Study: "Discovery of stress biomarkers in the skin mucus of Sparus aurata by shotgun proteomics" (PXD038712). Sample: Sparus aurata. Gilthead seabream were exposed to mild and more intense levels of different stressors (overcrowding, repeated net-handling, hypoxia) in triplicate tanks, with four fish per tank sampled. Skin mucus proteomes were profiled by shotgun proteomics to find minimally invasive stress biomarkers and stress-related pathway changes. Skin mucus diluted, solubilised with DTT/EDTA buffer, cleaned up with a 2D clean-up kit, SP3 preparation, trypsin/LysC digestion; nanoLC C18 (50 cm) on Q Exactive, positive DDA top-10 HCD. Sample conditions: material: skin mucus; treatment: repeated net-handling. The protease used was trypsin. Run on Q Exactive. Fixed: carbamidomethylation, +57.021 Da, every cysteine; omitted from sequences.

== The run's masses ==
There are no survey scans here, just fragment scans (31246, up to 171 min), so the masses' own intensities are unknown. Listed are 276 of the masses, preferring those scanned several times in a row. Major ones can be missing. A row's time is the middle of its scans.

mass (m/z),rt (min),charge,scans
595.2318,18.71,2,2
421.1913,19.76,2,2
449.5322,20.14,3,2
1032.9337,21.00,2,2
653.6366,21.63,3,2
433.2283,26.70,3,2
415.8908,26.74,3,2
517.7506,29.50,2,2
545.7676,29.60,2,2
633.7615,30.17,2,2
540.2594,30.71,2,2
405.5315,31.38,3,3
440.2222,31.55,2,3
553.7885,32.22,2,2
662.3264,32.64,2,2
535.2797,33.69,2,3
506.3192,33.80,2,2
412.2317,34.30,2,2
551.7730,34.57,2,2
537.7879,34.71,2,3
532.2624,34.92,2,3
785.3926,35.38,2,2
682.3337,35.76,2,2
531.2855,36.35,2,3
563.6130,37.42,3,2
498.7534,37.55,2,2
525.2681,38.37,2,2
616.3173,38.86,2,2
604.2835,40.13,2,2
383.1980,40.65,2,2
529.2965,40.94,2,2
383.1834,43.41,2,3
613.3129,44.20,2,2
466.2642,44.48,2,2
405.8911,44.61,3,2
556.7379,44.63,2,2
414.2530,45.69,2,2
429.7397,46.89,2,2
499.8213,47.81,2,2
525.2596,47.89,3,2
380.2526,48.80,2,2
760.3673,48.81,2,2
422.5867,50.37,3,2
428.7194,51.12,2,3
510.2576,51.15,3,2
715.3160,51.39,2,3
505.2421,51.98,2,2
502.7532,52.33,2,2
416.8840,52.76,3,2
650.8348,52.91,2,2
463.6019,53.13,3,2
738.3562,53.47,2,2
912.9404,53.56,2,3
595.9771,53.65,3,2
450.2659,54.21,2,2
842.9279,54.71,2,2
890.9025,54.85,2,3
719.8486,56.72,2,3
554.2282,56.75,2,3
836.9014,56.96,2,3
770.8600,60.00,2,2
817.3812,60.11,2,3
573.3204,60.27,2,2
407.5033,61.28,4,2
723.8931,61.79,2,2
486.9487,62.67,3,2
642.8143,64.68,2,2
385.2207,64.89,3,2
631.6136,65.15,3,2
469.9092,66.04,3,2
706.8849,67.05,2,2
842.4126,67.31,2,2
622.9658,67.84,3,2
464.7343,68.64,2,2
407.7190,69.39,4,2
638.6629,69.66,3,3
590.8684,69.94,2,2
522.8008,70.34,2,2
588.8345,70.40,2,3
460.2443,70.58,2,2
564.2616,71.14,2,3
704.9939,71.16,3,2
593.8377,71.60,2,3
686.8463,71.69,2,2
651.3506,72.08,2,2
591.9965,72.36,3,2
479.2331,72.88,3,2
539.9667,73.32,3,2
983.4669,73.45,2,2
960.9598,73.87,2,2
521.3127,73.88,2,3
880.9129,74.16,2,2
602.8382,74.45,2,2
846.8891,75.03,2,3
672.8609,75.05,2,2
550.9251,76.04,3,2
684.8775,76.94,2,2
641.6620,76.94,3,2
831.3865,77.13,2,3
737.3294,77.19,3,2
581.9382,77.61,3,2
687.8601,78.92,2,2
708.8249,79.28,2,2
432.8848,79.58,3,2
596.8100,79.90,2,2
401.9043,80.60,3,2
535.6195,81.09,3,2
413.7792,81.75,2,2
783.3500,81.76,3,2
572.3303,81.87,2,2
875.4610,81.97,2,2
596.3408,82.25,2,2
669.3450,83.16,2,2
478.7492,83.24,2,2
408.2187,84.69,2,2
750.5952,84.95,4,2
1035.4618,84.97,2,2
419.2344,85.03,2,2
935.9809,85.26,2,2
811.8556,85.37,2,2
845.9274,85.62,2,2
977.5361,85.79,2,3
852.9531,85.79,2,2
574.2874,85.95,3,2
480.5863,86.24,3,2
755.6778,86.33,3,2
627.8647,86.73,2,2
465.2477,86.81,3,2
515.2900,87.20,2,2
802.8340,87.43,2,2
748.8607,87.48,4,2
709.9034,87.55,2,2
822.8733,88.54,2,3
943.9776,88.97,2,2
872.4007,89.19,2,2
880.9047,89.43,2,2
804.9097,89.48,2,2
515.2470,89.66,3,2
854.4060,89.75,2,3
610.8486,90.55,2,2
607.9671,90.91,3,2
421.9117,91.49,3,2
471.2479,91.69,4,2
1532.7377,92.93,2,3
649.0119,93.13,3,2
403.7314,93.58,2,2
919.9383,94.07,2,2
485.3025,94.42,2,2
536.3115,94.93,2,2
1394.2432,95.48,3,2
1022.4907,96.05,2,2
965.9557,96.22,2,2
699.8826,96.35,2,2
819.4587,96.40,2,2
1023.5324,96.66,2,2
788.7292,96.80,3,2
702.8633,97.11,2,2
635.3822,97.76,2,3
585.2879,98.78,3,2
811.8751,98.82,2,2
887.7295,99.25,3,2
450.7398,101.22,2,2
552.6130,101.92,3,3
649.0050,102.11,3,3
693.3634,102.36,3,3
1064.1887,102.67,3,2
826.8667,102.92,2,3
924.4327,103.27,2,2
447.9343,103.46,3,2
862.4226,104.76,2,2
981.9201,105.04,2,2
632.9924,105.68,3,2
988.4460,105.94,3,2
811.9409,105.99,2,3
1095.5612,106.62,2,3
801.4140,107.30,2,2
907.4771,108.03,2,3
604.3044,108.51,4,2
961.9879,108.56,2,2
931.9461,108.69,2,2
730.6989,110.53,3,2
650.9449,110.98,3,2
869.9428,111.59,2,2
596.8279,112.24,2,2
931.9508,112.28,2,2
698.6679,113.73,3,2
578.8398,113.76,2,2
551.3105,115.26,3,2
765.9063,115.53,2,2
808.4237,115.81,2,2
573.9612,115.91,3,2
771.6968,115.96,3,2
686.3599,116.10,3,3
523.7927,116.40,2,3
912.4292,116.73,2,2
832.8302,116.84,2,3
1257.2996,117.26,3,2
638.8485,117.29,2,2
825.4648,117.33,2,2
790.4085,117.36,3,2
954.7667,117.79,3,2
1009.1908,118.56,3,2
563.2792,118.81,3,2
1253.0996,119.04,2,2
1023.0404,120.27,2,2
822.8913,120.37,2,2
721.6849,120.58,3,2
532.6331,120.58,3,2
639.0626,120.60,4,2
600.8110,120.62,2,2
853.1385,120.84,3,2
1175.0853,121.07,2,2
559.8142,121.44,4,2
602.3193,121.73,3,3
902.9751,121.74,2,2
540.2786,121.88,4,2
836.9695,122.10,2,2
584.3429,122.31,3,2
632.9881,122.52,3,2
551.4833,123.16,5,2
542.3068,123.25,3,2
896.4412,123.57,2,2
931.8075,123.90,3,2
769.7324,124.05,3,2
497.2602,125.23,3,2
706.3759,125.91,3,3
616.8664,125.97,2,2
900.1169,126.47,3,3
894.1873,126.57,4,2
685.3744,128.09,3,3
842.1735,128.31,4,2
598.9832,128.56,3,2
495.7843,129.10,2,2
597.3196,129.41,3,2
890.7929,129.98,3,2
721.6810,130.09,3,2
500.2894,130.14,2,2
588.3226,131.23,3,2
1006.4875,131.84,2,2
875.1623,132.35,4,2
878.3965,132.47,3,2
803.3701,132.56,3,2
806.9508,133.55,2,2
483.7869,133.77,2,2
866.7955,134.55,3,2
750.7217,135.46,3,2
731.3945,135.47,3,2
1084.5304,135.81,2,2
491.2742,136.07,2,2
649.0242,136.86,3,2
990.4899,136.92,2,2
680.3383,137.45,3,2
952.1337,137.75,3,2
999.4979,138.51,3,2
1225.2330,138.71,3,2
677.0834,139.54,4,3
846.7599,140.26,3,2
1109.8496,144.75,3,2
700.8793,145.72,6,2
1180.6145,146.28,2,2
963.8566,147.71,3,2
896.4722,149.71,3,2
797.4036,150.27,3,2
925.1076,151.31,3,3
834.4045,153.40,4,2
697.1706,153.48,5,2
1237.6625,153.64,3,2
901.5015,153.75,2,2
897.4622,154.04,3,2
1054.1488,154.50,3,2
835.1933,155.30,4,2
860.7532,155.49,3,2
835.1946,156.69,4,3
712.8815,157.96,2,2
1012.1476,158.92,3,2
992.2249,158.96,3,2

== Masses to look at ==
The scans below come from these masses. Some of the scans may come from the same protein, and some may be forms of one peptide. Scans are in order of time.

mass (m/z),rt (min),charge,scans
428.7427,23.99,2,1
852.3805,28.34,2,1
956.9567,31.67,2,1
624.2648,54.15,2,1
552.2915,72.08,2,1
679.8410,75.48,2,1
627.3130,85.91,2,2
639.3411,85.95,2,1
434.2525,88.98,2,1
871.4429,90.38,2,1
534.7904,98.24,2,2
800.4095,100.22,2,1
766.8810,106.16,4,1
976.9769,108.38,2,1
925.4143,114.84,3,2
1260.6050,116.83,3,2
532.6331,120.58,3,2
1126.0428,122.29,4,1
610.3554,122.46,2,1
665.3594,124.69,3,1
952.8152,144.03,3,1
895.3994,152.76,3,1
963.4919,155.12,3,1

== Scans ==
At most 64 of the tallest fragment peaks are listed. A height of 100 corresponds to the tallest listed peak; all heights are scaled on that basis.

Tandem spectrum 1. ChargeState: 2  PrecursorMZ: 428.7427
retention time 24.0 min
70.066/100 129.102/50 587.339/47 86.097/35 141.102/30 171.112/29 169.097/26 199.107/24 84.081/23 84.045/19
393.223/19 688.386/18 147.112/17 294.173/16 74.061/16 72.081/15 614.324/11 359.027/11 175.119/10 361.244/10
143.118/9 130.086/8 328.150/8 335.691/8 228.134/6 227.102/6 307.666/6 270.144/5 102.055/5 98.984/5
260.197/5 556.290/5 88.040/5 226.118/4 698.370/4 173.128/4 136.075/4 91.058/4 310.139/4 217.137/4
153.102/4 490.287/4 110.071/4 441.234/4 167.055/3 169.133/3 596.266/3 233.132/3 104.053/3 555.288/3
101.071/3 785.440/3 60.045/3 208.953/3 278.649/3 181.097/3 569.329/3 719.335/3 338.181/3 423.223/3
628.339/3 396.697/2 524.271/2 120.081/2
Leading candidate: APTPETLK (high, 99%)
Peak labels: immonium P = 70.066 | immonium T = 74.061 | immonium E-H2O = 84.045 | immonium K-NH3 = 84.081 | immonium L/I = 86.097 | immonium E = 102.055 | y1-H2O = 129.102 | y1-NH3 = 130.086 | a2 = 141.102 | y1 = 147.112 | b2 = 169.097 | internal PT-CO = 171.112 | internal PT-H2O = 181.097 | internal PT = 199.107 | internal PE = 227.102 | y2 = 260.197 | b3 = 270.144 | y5²⁺ = 294.173 | internal TPE-H2O = 310.139 | internal TPE = 328.150 | y6-H2O²⁺ = 335.691 | y3 = 361.244 | y7²⁺ = 393.223 | internal PETL = 441.234 | y4 = 490.287 | y5-H2O = 569.329 | y5 = 587.339 | y6 = 688.386 | y7 = 785.440

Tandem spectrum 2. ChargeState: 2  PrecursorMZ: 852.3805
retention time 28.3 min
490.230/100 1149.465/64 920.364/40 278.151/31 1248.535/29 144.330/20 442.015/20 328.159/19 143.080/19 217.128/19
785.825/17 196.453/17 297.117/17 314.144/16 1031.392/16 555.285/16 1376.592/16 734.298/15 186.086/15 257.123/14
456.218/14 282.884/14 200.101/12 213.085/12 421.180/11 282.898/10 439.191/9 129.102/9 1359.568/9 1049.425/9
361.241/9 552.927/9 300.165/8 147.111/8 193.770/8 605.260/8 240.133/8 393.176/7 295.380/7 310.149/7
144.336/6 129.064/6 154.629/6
Leading candidate: AAGQQVTQGEEDPDMK (high, 99%)
Peak labels: internal AG = 129.064 | y1-H2O = 129.102 | b2 = 143.080 | y1 = 147.111 | internal GQ = 186.086 | b3 = 200.101 | internal DP = 213.085 | internal QQ = 257.123 | y2 = 278.151 | a4 = 300.165 | b4-H2O = 310.149 | internal GQQ = 314.144 | b4 = 328.159 | y3 = 393.176 | b5-NH3 = 439.191 | b5 = 456.218 | y4 = 490.230 | b6 = 555.285 | y5 = 605.260 | y6 = 734.298 | y8 = 920.364 | y9-NH3 = 1031.392 | y10 = 1149.465 | y11 = 1248.535 | y12-NH3 = 1359.568 | y12 = 1376.592

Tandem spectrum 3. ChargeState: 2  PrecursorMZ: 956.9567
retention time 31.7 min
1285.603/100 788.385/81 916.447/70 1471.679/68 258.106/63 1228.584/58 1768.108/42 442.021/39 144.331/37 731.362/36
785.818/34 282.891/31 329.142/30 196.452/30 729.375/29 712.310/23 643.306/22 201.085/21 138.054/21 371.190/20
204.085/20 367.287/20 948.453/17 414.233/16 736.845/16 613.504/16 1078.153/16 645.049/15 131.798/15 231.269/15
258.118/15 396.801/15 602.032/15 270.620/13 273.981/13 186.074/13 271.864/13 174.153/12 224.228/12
Leading candidate: AGEALGEGPSQGAGPSGTGGGAK (fairly high, 90%)
Peak labels: internal EA = 201.085 | b3 = 258.106 | b4 = 329.142 | internal GEAL = 371.190 | y16²⁺ = 643.306 | y9 = 731.362 | y10 = 788.385 | y12 = 916.447 | y15 = 1228.584 | y16 = 1285.603 | y18 = 1471.679

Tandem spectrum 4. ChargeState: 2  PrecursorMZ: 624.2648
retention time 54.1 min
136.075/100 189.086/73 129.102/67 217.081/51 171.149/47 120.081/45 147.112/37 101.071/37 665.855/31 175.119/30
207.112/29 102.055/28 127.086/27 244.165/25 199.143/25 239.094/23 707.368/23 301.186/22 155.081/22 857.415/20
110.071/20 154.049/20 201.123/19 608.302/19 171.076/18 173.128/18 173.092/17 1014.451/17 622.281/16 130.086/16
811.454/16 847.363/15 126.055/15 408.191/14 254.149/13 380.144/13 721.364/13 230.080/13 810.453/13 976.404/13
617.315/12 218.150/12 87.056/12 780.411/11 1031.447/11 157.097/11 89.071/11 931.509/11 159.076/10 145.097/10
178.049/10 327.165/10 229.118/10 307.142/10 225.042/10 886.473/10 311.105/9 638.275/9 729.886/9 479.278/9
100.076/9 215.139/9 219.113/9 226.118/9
Leading candidate: SEYMEGSYGPK (medium, 75%)
Peak labels: immonium E = 102.055 | y1-H2O = 129.102 | y1-NH3 = 130.086 | immonium Y = 136.075 | y1 = 147.112 | a2 = 189.086 | b2 = 217.081 | y2 = 244.165 | y3 = 301.186 | b3 = 380.144 | y6 = 608.302 | y9 = 1031.447

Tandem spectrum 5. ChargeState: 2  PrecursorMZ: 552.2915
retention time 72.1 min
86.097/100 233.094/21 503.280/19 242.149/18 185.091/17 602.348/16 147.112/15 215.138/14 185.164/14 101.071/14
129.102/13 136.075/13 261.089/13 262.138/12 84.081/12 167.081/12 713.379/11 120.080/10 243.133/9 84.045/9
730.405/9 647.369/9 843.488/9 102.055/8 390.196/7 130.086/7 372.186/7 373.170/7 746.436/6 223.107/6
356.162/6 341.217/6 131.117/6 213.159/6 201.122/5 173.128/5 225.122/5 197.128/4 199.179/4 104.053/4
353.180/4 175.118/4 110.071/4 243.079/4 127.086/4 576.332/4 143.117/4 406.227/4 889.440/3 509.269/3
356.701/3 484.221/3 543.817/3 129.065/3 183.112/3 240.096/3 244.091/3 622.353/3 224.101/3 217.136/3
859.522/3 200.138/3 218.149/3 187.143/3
Leading candidate: EMLQVLQDK (high, 99%)
Peak labels: immonium E-H2O = 84.045 | immonium K-NH3 = 84.081 | immonium L/I = 86.097 | immonium Q = 101.071 | a1 = 102.055 | immonium M = 104.053 | y1-H2O = 129.102 | y1-NH3 = 130.086 | y1 = 147.112 | internal VL-CO = 185.164 | internal VL = 213.159 | a2 = 233.094 | internal LQ = 242.149 | b2-H2O = 243.079 | internal QD = 244.091 | b2 = 261.089 | y2 = 262.138 | internal LQV = 341.217 | b3-H2O = 356.162 | y6-H2O²⁺ = 356.701 | y3-H2O = 372.186 | y3-NH3 = 373.170 | y3 = 390.196 | b4-H2O = 484.221 | y4 = 503.280 | y5 = 602.348 | y6-NH3 = 713.379 | y6 = 730.405 | y7 = 843.488
Looks chimeric with: ELIVAAVTASK/2 at m/z 551.33, with b2 = 243.133 | y4 = 406.227 | y6 = 576.332 | y7 = 647.369 | y8 = 746.436 | y9 = 859.522

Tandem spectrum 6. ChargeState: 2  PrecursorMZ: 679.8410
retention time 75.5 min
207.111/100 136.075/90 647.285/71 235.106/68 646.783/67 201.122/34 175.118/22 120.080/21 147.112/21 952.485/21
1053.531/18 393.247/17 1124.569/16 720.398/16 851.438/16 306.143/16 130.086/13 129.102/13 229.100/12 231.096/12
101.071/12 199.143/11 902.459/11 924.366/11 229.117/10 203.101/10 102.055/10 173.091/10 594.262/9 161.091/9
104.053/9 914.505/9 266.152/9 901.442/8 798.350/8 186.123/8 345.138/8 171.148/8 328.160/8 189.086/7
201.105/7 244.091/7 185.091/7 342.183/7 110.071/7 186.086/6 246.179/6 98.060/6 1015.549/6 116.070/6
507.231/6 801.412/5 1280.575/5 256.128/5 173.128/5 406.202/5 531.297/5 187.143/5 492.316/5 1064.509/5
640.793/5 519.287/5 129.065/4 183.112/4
Leading candidate: AYATTMNNVFVK (high, 99%)
Peak labels: immonium M = 104.053 | immonium F = 120.080 | y1-H2O = 129.102 | y1-NH3 = 130.086 | immonium Y = 136.075 | y1 = 147.112 | internal AT = 173.091 | internal TT-H2O = 185.091 | internal TT = 203.101 | a2 = 207.111 | b2 = 235.106 | y2 = 246.179 | b3 = 306.143 | internal NNV = 328.160 | y3 = 393.247 | y4 = 492.316 | y6 = 720.398 | y7 = 851.438 | y8 = 952.485 | y9 = 1053.531 | y10 = 1124.569

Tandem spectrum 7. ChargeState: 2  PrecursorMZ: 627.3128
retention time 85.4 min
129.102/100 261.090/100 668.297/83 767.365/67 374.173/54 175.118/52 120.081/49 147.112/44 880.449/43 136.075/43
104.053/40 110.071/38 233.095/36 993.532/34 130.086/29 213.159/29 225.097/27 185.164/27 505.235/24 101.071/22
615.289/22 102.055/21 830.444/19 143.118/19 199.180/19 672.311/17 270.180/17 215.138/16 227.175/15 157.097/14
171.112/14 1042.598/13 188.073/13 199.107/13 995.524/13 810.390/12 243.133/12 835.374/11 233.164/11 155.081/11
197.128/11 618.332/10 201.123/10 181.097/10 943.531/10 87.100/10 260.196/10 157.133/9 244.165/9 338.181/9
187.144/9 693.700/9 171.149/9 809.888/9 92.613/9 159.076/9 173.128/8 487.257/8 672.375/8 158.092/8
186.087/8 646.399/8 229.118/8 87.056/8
Leading candidate: MELLVYSQDR (high, 99%)
Peak labels: immonium Q = 101.071 | immonium E = 102.055 | immonium M = 104.053 | immonium Y = 136.075 | y1-NH3 = 158.092 | y1 = 175.118 | internal LV-CO = 185.164 | internal LL-CO = 199.180 | internal LV = 213.159 | internal EL-CO = 215.138 | internal LL = 227.175 | a2 = 233.095 | internal EL = 243.133 | b2 = 261.090 | b3 = 374.173 | b4 = 487.257 | y4 = 505.235 | y5 = 668.297 | y6 = 767.365 | y7 = 880.449 | y8 = 993.532

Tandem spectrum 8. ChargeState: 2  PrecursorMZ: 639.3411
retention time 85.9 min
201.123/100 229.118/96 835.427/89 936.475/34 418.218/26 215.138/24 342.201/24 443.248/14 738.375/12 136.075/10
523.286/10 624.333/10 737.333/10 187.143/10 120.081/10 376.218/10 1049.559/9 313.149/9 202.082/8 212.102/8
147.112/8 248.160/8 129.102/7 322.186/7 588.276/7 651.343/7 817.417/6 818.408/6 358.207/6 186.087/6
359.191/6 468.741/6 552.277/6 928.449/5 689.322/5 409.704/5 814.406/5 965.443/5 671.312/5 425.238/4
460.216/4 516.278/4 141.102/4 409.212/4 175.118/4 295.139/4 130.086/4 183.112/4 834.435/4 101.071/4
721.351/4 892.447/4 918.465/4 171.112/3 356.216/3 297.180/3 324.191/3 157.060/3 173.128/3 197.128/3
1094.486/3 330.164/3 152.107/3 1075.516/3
Leading candidate: DLLTPNTFQTK (high, 99%)
Peak labels: immonium Q = 101.071 | immonium F = 120.081 | y1-H2O = 129.102 | y1-NH3 = 130.086 | y1 = 147.112 | internal LT-CO = 187.143 | internal LT-H2O = 197.128 | a2 = 201.123 | internal PN = 212.102 | internal LT = 215.138 | b2 = 229.118 | y2 = 248.160 | internal TPN-H2O = 295.139 | internal TPN = 313.149 | b3-H2O = 324.191 | b3 = 342.201 | y3-H2O = 358.207 | y3-NH3 = 359.191 | y3 = 376.218 | y7-H2O²⁺ = 409.212 | y7-NH3²⁺ = 409.704 | y7²⁺ = 418.218 | b4-H2O = 425.238 | b4 = 443.248 | internal PNTF = 460.216 | y8²⁺ = 468.741 | y9-H2O²⁺ = 516.278 | y4 = 523.286 | internal PNTFQ = 588.276 | y5 = 624.333 | internal PNTFQT = 689.322 | y6-NH3 = 721.351 | y6 = 738.375 | y7-H2O = 817.417 | y7-NH3 = 818.408 | y7 = 835.427 | y8-H2O = 918.465 | y8 = 936.475 | y9 = 1049.559

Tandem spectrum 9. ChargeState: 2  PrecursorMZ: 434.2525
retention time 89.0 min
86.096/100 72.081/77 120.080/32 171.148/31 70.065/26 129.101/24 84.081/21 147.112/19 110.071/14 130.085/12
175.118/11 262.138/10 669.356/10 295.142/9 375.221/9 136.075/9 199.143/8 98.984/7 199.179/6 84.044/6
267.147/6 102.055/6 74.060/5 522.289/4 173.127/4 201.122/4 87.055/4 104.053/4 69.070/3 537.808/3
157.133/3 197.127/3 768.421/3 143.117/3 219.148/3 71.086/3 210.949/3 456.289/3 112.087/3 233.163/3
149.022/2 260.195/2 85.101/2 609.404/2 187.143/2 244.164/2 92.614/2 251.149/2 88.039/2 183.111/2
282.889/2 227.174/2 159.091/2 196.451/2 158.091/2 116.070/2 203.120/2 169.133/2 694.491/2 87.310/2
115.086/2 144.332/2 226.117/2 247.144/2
Leading candidate: VVFFIDK (high, 99%)
Peak labels: immonium V = 72.081 | immonium K-NH3 = 84.081 | immonium L/I = 86.096 | immonium D = 88.039 | immonium F = 120.080 | y1-H2O = 129.101 | y1-NH3 = 130.085 | y1 = 147.112 | a2 = 171.148 | b2 = 199.143 | internal VF-CO = 219.148 | internal VF = 247.144 | y2 = 262.138 | internal FF-CO = 267.147 | internal FF = 295.142 | y3 = 375.221 | y4 = 522.289 | y5 = 669.356 | y6 = 768.421

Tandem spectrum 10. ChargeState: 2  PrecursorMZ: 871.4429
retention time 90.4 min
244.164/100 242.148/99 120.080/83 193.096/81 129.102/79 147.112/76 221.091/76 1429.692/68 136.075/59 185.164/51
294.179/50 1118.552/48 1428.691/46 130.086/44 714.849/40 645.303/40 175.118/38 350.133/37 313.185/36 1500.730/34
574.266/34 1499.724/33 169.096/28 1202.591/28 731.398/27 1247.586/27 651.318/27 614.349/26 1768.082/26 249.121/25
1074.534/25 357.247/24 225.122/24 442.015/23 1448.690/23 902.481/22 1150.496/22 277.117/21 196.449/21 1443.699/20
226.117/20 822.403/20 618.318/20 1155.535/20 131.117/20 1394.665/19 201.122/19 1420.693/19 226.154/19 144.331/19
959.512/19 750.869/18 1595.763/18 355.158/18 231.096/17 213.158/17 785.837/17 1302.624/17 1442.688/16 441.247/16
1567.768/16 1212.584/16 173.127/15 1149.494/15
Leading candidate: IQAPEQDEVLQSIDR selected as M+1 (fairly high, 90%)
Peak labels: y1 = 175.118 | b2-NH3 = 225.122 | b2 = 242.148 | b3 = 313.185 | internal PEQ = 355.158 | y5 = 618.318 | y12²⁺ = 714.849 | y6 = 731.398 | y8 = 959.512 | y9 = 1074.534 | y10 = 1202.591 | y12 = 1428.691 | y12+i = 1429.692 | y13 = 1499.724 | y13+i = 1500.730

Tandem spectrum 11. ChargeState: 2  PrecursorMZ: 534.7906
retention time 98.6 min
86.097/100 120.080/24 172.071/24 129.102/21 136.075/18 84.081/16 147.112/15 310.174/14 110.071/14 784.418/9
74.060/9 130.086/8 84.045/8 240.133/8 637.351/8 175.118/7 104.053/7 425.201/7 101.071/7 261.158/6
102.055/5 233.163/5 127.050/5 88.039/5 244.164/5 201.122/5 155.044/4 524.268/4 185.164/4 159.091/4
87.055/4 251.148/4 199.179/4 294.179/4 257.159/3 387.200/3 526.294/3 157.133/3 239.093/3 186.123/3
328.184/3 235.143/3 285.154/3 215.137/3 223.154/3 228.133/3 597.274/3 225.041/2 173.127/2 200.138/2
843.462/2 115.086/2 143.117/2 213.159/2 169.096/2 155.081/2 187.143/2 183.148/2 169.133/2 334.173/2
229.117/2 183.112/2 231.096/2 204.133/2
Leading candidate: GNIFLVDYK (high, 99%)
Peak labels: immonium K-NH3 = 84.081 | immonium L/I = 86.097 | immonium N = 87.055 | immonium D = 88.039 | immonium F = 120.080 | y1-H2O = 129.102 | y1-NH3 = 130.086 | immonium Y = 136.075 | y1 = 147.112 | b2-NH3 = 155.044 | b2 = 172.071 | internal LV-CO = 185.164 | internal NI-CO = 200.138 | internal LV = 213.159 | internal NI = 228.133 | internal IF-CO = 233.163 | a3 = 257.159 | internal IF = 261.158 | b3 = 285.154 | y2 = 310.174 | internal LVD = 328.184 | y3 = 425.201 | y4 = 524.268 | y5 = 637.351 | y6 = 784.418

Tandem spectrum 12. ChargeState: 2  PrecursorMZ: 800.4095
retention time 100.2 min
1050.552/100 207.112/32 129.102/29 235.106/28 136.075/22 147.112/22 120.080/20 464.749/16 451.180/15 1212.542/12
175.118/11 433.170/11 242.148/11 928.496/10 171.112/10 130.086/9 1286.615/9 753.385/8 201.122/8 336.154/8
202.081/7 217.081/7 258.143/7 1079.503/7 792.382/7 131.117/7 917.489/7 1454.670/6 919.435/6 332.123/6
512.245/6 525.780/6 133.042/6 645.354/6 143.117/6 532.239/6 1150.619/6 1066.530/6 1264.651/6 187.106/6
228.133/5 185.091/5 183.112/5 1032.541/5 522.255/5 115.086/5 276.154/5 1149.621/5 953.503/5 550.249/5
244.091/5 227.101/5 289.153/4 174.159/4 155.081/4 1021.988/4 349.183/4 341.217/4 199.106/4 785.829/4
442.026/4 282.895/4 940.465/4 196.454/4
Leading candidate: SFTDVPTVQIYSSR (fairly high, 90%)
Peak labels: immonium F = 120.080 | immonium Y = 136.075 | internal PT-CO = 171.112 | y1 = 175.118 | internal TV-H2O = 183.112 | internal PT = 199.106 | internal TV = 201.122 | a2 = 207.112 | internal TD = 217.081 | internal VQ = 228.133 | b2 = 235.106 | internal QI = 242.148 | b3 = 336.154 | internal VQI = 341.217 | y3 = 349.183 | b4-H2O = 433.170 | b4 = 451.180 | y4 = 512.245 | a5 = 522.255 | y9²⁺ = 525.780 | b5-H2O = 532.239 | b5 = 550.249 | y6 = 753.385 | y8 = 953.503 | y9-H2O = 1032.541 | y9 = 1050.552 | y10 = 1149.621 | y10+i = 1150.619 | y11 = 1264.651

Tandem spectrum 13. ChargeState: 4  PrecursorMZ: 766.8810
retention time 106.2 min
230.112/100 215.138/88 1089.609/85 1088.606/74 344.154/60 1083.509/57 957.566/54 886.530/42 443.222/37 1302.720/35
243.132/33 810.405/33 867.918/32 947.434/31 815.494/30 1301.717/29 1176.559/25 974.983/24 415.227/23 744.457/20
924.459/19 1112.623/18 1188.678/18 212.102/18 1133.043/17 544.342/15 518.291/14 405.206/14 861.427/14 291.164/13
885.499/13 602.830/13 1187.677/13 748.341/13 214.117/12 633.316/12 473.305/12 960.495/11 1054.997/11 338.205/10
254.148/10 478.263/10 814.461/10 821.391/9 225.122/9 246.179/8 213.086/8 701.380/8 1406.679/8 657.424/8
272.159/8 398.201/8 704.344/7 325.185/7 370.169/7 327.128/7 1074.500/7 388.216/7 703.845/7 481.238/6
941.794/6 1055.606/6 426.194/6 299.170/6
Leading candidate: EILGTAQSVGCTIDGRPPHDVIDDINSGK (high, 99%)
Peak labels: internal GTA-H2O = 212.102 | a2 = 215.138 | b2-H2O = 225.122 | internal GTA = 230.112 | b2 = 243.132 | internal LGT-H2O = 254.148 | internal LGT = 272.159 | y3 = 291.164 | b3-H2O = 338.205 | y4 = 405.206 | y5 = 518.291 | y6 = 633.316 | y13²⁺ = 703.845 | y13²⁺+i = 704.344 | y7 = 748.341 | y15²⁺ = 810.405 | b16-NH3²⁺ = 821.391 | y8 = 861.427 | y16²⁺ = 867.918 | y17²⁺ = 924.459 | y9 = 960.495 | y18²⁺ = 974.983 | y19²⁺ = 1054.997 | y20-H2O²⁺ = 1074.500 | y20²⁺ = 1083.509 | y21²⁺ = 1133.043 | y22²⁺ = 1176.559 | y13 = 1406.679
Looks chimeric with: EAGYGGLALAIEGPSK/2 at m/z 766.90, with y4 = 388.216 | y7 = 701.380 | y8 = 814.461 | y9 = 885.499 | y11 = 1055.606 | y12 = 1112.623

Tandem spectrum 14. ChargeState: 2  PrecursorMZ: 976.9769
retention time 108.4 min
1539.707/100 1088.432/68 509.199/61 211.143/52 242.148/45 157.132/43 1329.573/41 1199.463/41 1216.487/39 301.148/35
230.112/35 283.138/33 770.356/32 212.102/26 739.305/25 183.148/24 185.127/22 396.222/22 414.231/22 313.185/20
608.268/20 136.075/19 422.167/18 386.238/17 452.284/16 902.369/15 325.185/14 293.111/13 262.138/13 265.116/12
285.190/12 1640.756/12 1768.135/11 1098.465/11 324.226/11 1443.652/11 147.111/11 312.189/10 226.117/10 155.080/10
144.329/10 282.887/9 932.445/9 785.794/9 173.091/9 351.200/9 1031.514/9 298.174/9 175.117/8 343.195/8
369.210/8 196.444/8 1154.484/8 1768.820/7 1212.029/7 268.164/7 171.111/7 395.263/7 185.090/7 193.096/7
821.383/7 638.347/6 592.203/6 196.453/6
Leading candidate: AIGATPLIQGEYMVSCDK (high, 99%)
Peak labels: immonium Y = 136.075 | y1 = 147.111 | internal AT-H2O = 155.080 | a2 = 157.132 | internal IG = 171.111 | internal AT = 173.091 | internal PL-CO = 183.148 | b2 = 185.127 | internal PL = 211.143 | internal GAT-H2O = 212.102 | internal GAT = 230.112 | b3 = 242.148 | y2 = 262.138 | internal EY-CO = 265.116 | a4 = 285.190 | internal EY = 293.111 | internal TPL = 312.189 | b4 = 313.185 | internal PLI = 324.226 | internal IGAT = 343.195 | a5 = 386.238 | b5-H2O = 396.222 | b5 = 414.231 | y3 = 422.167 | internal PLIQ = 452.284 | y4 = 509.199 | y5 = 608.268 | internal PLIQGE = 638.347 | y6 = 739.305 | y13²⁺ = 770.356 | y7 = 902.369 | y17-H2O²⁺ = 932.445 | y9 = 1088.432 | y10-NH3 = 1199.463 | y10 = 1216.487 | y11 = 1329.573 | y13 = 1539.707 | y14 = 1640.756 | y16 = 1768.820

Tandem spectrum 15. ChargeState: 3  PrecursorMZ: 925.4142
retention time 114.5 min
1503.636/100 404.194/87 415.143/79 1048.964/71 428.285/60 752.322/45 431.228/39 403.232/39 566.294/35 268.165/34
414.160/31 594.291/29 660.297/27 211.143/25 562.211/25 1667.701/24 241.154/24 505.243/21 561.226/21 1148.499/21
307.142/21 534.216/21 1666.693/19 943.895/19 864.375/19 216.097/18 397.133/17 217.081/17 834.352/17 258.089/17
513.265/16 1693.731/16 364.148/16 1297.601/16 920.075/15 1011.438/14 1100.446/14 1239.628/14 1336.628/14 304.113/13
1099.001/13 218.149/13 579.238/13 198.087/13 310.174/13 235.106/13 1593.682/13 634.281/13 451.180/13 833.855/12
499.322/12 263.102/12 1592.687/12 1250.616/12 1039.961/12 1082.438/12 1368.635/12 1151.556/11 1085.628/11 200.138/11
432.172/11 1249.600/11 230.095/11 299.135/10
Leading candidate: QSTDFVPLGYYPEEHFTEETPCK (high, 99%)
Peak labels: b2-H2O = 198.087 | internal PL = 211.143 | b2 = 216.097 | internal TD = 217.081 | internal PC-CO = 230.095 | internal DF-CO = 235.106 | internal PC = 258.089 | internal DF = 263.102 | internal PLG = 268.165 | b3-H2O = 299.135 | internal STD = 304.113 | y2 = 307.142 | internal TDF = 364.148 | y3 = 404.194 | b4-H2O = 414.160 | b4-NH3 = 415.143 | internal PLGY = 431.228 | b4 = 432.172 | internal STDF = 451.180 | y4 = 505.243 | b5-H2O = 561.226 | b5-NH3 = 562.211 | b5 = 579.238 | internal PLGYY = 594.291 | y5 = 634.281 | b6-H2O = 660.297 | y12²⁺ = 752.322 | y13²⁺ = 833.855 | y13²⁺+i = 834.352 | y7 = 864.375 | y15²⁺ = 943.895 | y8 = 1011.438 | y17-H2O²⁺ = 1039.961 | y17²⁺ = 1048.964 | y9 = 1148.499 | b12 = 1368.635 | y12 = 1503.636 | y13 = 1666.693 | y13+i = 1667.701

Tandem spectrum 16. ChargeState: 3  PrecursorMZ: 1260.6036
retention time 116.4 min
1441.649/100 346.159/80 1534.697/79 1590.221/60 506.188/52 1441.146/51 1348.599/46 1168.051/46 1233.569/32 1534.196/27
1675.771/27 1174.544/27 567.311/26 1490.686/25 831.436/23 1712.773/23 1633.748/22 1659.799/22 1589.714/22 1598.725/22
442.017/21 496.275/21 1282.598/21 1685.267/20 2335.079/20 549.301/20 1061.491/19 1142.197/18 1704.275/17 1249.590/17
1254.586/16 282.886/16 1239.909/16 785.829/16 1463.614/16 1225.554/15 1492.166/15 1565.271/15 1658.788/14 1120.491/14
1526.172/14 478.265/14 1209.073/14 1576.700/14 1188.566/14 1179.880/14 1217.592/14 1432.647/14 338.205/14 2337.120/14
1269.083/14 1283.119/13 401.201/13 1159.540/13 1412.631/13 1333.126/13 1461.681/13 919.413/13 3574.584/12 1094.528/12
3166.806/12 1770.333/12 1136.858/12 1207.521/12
Against scan 13, the neutral mass is about 715.29 Da heavier. Shifted by that mass: scan 13's y4 to 1120.491 (y10 here), y5 to 1233.569 (y11 here), y6 to 1348.599 (y12 here), y7 to 1463.614 (y13 here), y8 to 1576.700 (y14 here).
Leading candidate: EILGTAQSVGCTIDGRPPHDVIDDINSGKVECPTE (high, 99%)
Peak labels: b3-H2O = 338.205 | y3 = 346.159 | b5-H2O = 496.275 | y4 = 506.188 | b6-H2O = 567.311 | y8 = 919.413 | y19²⁺ = 1061.491 | y10 = 1120.491 | y21-NH3²⁺ = 1159.540 | y21²⁺ = 1168.051 | y33³⁺ = 1179.880 | y22²⁺ = 1225.554 | y11 = 1233.569 | precursor-H2O³⁺ = 1254.586 | y12 = 1348.599 | y25²⁺ = 1412.631 | y26-NH3²⁺ = 1432.647 | y26²⁺ = 1441.146 | y26²⁺+i = 1441.649 | y13 = 1463.614 | y27²⁺ = 1490.686 | y28²⁺ = 1534.196 | y28²⁺+i = 1534.697 | y14 = 1576.700 | y29-NH3²⁺ = 1589.714 | y29-NH3²⁺+i = 1590.221 | y30²⁺ = 1633.748 | b16 = 1658.788 | b16+i = 1659.799 | y15 = 1675.771 | y32-NH3²⁺ = 1704.275 | y32²⁺ = 1712.773 | y21 = 2335.079

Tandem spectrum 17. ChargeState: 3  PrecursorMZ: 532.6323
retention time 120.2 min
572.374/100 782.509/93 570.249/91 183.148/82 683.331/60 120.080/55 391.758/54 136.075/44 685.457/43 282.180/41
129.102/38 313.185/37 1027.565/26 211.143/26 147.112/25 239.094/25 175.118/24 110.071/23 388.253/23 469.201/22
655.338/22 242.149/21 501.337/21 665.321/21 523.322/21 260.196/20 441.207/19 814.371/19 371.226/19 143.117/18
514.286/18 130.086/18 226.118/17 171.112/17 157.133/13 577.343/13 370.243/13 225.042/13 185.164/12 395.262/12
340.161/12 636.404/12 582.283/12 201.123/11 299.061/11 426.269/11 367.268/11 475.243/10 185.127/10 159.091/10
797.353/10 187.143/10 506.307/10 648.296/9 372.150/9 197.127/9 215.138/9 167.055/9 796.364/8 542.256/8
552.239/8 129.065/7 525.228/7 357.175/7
Leading candidate: TPQNELMPIAIQLK (fairly high, 95%)
Peak labels: y1-H2O = 129.102 | y1-NH3 = 130.086 | y1 = 147.112 | internal IA-CO = 157.133 | a2 = 171.112 | internal PI-CO = 183.148 | internal IA = 185.127 | internal PI = 211.143 | internal PQ = 226.118 | internal IQ = 242.149 | y2 = 260.196 | internal PIA = 282.180 | internal AIQ = 313.185 | internal PQN = 340.161 | internal NEL = 357.175 | y3-H2O = 370.243 | y3-NH3 = 371.226 | internal QNE = 372.150 | y3 = 388.253 | y7²⁺ = 391.758 | internal PIAI = 395.262 | internal IAIQ = 426.269 | b4 = 441.207 | internal PQNE = 469.201 | y4 = 501.337 | internal PIAIQ = 523.322 | a5 = 542.256 | b5-H2O = 552.239 | b5 = 570.249 | y5 = 572.374 | internal PQNEL = 582.283 | internal PIAIQL = 636.404 | a6 = 655.338 | b6-H2O = 665.321 | b6 = 683.331 | y6 = 685.457 | y7 = 782.509 | b7-H2O = 796.364 | b7-NH3 = 797.353 | b7 = 814.371

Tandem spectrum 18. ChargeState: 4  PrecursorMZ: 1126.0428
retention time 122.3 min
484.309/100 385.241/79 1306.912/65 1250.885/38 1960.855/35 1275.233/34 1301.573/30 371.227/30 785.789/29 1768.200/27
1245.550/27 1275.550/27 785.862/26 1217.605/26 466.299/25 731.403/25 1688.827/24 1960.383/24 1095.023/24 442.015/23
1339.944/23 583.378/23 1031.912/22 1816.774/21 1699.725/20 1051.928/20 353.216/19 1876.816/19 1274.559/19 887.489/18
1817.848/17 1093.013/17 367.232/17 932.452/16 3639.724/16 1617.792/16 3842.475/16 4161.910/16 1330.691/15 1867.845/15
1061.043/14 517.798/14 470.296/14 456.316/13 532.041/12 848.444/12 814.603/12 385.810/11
Leading candidate: unassigned

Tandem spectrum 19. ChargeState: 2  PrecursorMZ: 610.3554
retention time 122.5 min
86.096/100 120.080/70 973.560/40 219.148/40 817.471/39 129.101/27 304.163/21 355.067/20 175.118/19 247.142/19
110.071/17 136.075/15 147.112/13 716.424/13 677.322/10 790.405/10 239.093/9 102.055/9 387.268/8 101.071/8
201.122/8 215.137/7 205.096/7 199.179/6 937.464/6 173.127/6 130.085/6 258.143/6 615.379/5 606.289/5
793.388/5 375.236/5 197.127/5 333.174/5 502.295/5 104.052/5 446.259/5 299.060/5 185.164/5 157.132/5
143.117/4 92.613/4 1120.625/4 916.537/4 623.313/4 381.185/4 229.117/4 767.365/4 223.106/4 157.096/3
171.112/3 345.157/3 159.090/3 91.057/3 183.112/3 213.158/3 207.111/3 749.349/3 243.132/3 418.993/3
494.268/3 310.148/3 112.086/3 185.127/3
Leading candidate: VFGVTTLDIVR (high, 99%)
Peak labels: immonium L/I = 86.096 | immonium R-NH3 = 112.086 | immonium F = 120.080 | internal GV-CO = 129.101 | internal GV = 157.096 | internal VT-CO = 173.127 | y1 = 175.118 | internal VT-H2O = 183.112 | internal IV-CO = 185.164 | internal TL-H2O = 197.127 | internal VT = 201.122 | internal FG = 205.096 | internal IV = 213.158 | internal TL = 215.137 | a2 = 219.148 | internal LD = 229.117 | b2 = 247.142 | internal GVT = 258.143 | b3 = 304.163 | y3 = 387.268 | y4 = 502.295 | y5 = 615.379 | y6 = 716.424 | y7 = 817.471 | y8 = 916.537 | y9 = 973.560 | y10 = 1120.625
Looks chimeric with: TAHALESGLGVIACIGEK/3 at m/z 609.32, with y1 = 147.112 | b3 = 310.148 | y3 = 333.174 | b4 = 381.185 | y4 = 446.259 | b5 = 494.268 | y5 = 606.289 | b6 = 623.313 | y6 = 677.322 | b8 = 767.365 | y7 = 790.405 | b10 = 937.464

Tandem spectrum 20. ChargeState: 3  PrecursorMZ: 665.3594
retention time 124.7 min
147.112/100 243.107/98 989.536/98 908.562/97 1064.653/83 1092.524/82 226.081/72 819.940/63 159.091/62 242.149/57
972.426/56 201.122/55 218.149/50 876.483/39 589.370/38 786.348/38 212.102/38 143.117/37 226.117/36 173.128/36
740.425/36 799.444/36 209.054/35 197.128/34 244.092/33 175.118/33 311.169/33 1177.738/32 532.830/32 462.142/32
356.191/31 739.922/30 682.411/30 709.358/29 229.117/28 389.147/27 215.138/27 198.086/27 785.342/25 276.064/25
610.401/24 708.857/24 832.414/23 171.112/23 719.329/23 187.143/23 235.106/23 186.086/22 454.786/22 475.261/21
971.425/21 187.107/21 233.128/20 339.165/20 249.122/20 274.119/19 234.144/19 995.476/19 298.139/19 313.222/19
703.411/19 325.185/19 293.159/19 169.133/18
Leading candidate: NQLCDWLGVPRPQVIAK (high, 99%)
Peak labels: internal LG-CO = 143.117 | y1 = 147.112 | immonium W = 159.091 | internal VP-CO = 169.133 | internal LG = 171.112 | internal VP = 197.128 | y2-NH3 = 201.122 | y2 = 218.149 | b2-NH3 = 226.081 | internal PQ = 226.117 | internal QL = 242.149 | b2 = 243.107 | internal LC = 274.119 | internal CD = 276.064 | y3-H2O = 313.222 | internal PQV = 325.185 | b3-NH3 = 339.165 | b3 = 356.191 | internal LCD = 389.147 | y8²⁺ = 454.786 | internal CDW = 462.142 | y10²⁺ = 532.830 | y11²⁺ = 589.370 | y12²⁺ = 682.411 | y13²⁺ = 739.922 | y13²⁺+i = 740.425 | y14²⁺ = 819.940 | b14²⁺ = 832.414 | y15²⁺ = 876.483 | y8 = 908.562 | y10 = 1064.653 | y11 = 1177.738

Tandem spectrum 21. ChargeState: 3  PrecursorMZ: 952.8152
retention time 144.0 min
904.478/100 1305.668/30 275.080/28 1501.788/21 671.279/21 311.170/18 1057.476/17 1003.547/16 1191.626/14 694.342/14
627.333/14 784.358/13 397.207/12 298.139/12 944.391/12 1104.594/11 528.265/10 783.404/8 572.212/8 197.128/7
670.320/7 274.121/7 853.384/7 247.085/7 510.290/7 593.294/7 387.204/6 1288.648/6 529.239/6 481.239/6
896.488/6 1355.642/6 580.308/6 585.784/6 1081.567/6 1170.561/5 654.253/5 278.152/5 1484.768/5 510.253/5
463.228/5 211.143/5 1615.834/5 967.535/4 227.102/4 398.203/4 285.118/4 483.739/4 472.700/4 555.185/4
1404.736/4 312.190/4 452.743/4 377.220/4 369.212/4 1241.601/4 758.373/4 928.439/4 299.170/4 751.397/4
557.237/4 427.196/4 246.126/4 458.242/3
Leading candidate: NCPEAVICIIANPVNSTVPITSEVMK (high, 99%)
Peak labels: internal PV = 197.128 | internal PI = 211.143 | internal PE = 227.102 | internal IC-CO = 246.126 | a2 = 247.085 | internal IC = 274.121 | b2 = 275.080 | y2 = 278.152 | internal PEA = 298.139 | internal IAN = 299.170 | internal NPV = 311.170 | internal PIT = 312.190 | y3 = 377.220 | internal ICI = 387.204 | internal PEAV = 397.207 | internal PVNS = 398.203 | y8²⁺ = 452.743 | internal CIIA = 458.242 | internal PEAVI = 510.290 | internal PITSE = 528.265 | b5-NH3 = 555.185 | b5 = 572.212 | y5 = 593.294 | internal PITSEV = 627.333 | b6-NH3 = 654.253 | internal PEAVIC = 670.320 | b6 = 671.279 | y6 = 694.342 | y14²⁺ = 751.397 | b7 = 784.358 | y8 = 904.478 | b8 = 944.391 | y9 = 1003.547 | b9 = 1057.476 | y10 = 1104.594 | b10 = 1170.561 | y11 = 1191.626 | b11 = 1241.601 | y12-NH3 = 1288.648 | y12 = 1305.668 | b12 = 1355.642 | y13 = 1404.736 | y14-NH3 = 1484.768 | y14 = 1501.788 | y15 = 1615.834

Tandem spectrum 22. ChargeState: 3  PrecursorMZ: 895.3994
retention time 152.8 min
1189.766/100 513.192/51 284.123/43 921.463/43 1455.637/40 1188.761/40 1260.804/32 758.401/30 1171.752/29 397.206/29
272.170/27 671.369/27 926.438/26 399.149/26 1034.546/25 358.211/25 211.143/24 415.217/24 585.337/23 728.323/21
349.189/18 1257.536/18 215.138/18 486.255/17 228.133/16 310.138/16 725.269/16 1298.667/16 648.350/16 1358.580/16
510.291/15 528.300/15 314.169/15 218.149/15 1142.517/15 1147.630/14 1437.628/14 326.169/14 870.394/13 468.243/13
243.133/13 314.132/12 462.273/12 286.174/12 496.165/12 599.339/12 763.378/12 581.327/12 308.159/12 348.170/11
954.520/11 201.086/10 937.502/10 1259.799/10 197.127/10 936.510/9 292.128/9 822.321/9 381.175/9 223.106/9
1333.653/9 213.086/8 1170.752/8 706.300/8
Leading candidate: [-17.0265]-QTPADDNPIFFPTDSEYDWLMAK (high, 99%)
Peak labels: b2 = 213.086 | y2 = 218.149 | internal PAD = 284.123 | b3-H2O = 292.128 | b3 = 310.138 | internal PTD = 314.132 | y3 = 349.189 | internal PIF = 358.211 | b4 = 381.175 | internal PADD = 399.149 | y4 = 462.273 | internal PADDN = 513.192 | y5 = 648.350 | b7 = 725.269 | y12²⁺ = 728.323 | y6 = 763.378 | b8 = 822.321 | y7 = 926.438 | y9 = 1142.517 | y10 = 1257.536 | y11 = 1358.580 | y12-H2O = 1437.628 | y12 = 1455.637
Looks chimeric with: AEIANLQTIPLFVQLLYSPVDNVK/3 at m/z 895.84, with b2 = 201.086 | b3 = 314.169 | y6 = 671.369 | y7 = 758.401 | y8 = 921.463 | b9 = 954.520 | y9 = 1034.546 | y10 = 1147.630

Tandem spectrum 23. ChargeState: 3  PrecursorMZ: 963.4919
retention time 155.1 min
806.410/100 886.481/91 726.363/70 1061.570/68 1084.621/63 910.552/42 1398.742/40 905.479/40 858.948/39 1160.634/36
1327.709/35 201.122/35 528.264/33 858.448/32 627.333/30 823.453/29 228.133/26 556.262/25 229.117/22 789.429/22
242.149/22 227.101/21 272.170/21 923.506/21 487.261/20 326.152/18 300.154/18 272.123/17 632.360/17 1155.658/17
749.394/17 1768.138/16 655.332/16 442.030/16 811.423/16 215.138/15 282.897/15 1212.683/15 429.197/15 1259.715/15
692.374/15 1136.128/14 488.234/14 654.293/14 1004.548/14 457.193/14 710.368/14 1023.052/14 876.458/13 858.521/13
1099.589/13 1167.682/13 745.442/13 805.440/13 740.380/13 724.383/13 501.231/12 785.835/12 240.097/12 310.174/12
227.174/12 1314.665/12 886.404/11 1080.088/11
Leading candidate: EAAMSSLMEVTLQVAGDAPEILSADLVK (fairly high, 90%)
Peak labels: b3 = 272.123 | y12-NH3²⁺ = 627.333 | y6 = 632.360 | y7 = 745.442 | y8 = 858.521 | y10 = 1084.621 | y11 = 1155.658 | y13 = 1327.709 | y14 = 1398.742

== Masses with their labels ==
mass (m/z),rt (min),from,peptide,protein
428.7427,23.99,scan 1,APTPETLK,CTSDb
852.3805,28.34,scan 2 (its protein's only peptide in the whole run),AAGQQVTQGEEDPDMK,smtnb (rests on one peptide)
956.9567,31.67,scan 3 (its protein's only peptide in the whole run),AGEALGEGPSQGAGPSGTGGGAK,USP34 (rests on one peptide)
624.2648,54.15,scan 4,SEYMEGSYGPK (uncertain),-
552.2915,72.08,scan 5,EMLQVLQDK,Mx3
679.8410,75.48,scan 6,AYATTMNNVFVK,Lipoxygenase domain-containing protein (A0A671X1L3)
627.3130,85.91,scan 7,MELLVYSQDR,Mx3
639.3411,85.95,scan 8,DLLTPNTFQTK,Phosphotransferase (A0A671VAV2)
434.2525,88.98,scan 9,VVFFIDK,a variant or close relative of Mx3
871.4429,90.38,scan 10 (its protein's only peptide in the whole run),IQAPEQDEVLQSIDR selected as M+1,NCKIPSD (rests on one peptide)
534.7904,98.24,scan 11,GNIFLVDYK,Lipoxygenase domain-containing protein (A0A671X1L3)
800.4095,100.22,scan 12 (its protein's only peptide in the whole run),SFTDVPTVQIYSSR,CLASP2 (rests on one peptide)
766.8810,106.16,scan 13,EILGTAQSVGCTIDGRPPHDVIDDINSGK,RPL12
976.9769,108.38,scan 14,AIGATPLIQGEYMVSCDK,CTSDb
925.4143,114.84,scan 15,QSTDFVPLGYYPEEHFTEETPCK,Lipoxygenase domain-containing protein (A0A671X1L3)
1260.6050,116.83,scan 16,EILGTAQSVGCTIDGRPPHDVIDDINSGKVECPTE,RPL12
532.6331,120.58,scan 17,TPQNELMPIAIQLK,Lipoxygenase domain-containing protein (A0A671X1L3)
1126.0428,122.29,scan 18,no label,-
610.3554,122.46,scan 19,VFGVTTLDIVR,MDH2
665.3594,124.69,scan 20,NQLCDWLGVPRPQVIAK,TBCD
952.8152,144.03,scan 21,NCPEAVICIIANPVNSTVPITSEVMK,MDH2
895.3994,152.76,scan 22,[-17.0265]-QTPADDNPIFFPTDSEYDWLMAK,Lipoxygenase domain-containing protein (A0A671X1L3)
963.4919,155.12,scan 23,EAAMSSLMEVTLQVAGDAPEILSADLVK,TBCD

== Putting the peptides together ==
- Scans 1 and 14: 2 peptides of Cathepsin D (CTSDb, A0A024CHZ8). These scans cover residues 62-69 and 300-317 of its 396 residues.
- Scans 5, 7 and 9: 3 peptides of Interferon-induced GTP-binding protein Mx (Mx3, C0L0J3) or of its close relatives.
- Scans 6, 11, 15, 17 and 22: 5 peptides of Lipoxygenase domain-containing protein (LOC115591220, A0A671X1L3). These scans cover residues 14-25, 219-227, 254-290 and 546-568 of its 609 residues.
- Scans 13 and 16: 2 peptides of Large ribosomal subunit protein uL11 (RPL12, A0A671X112). These scans cover residues 117-151 of its 151 residues.
- Scans 19 and 21: 2 peptides of Malate dehydrogenase (MDH2, A0A671X6Z0). These scans cover residues 130-155 and 165-175 of its 197 residues.
- Scans 20 and 23: 2 peptides of Tubulin-specific chaperone D (TBCD, A0A671Z015). These scans cover residues 876-903 and 1174-1190 of its 1196 residues.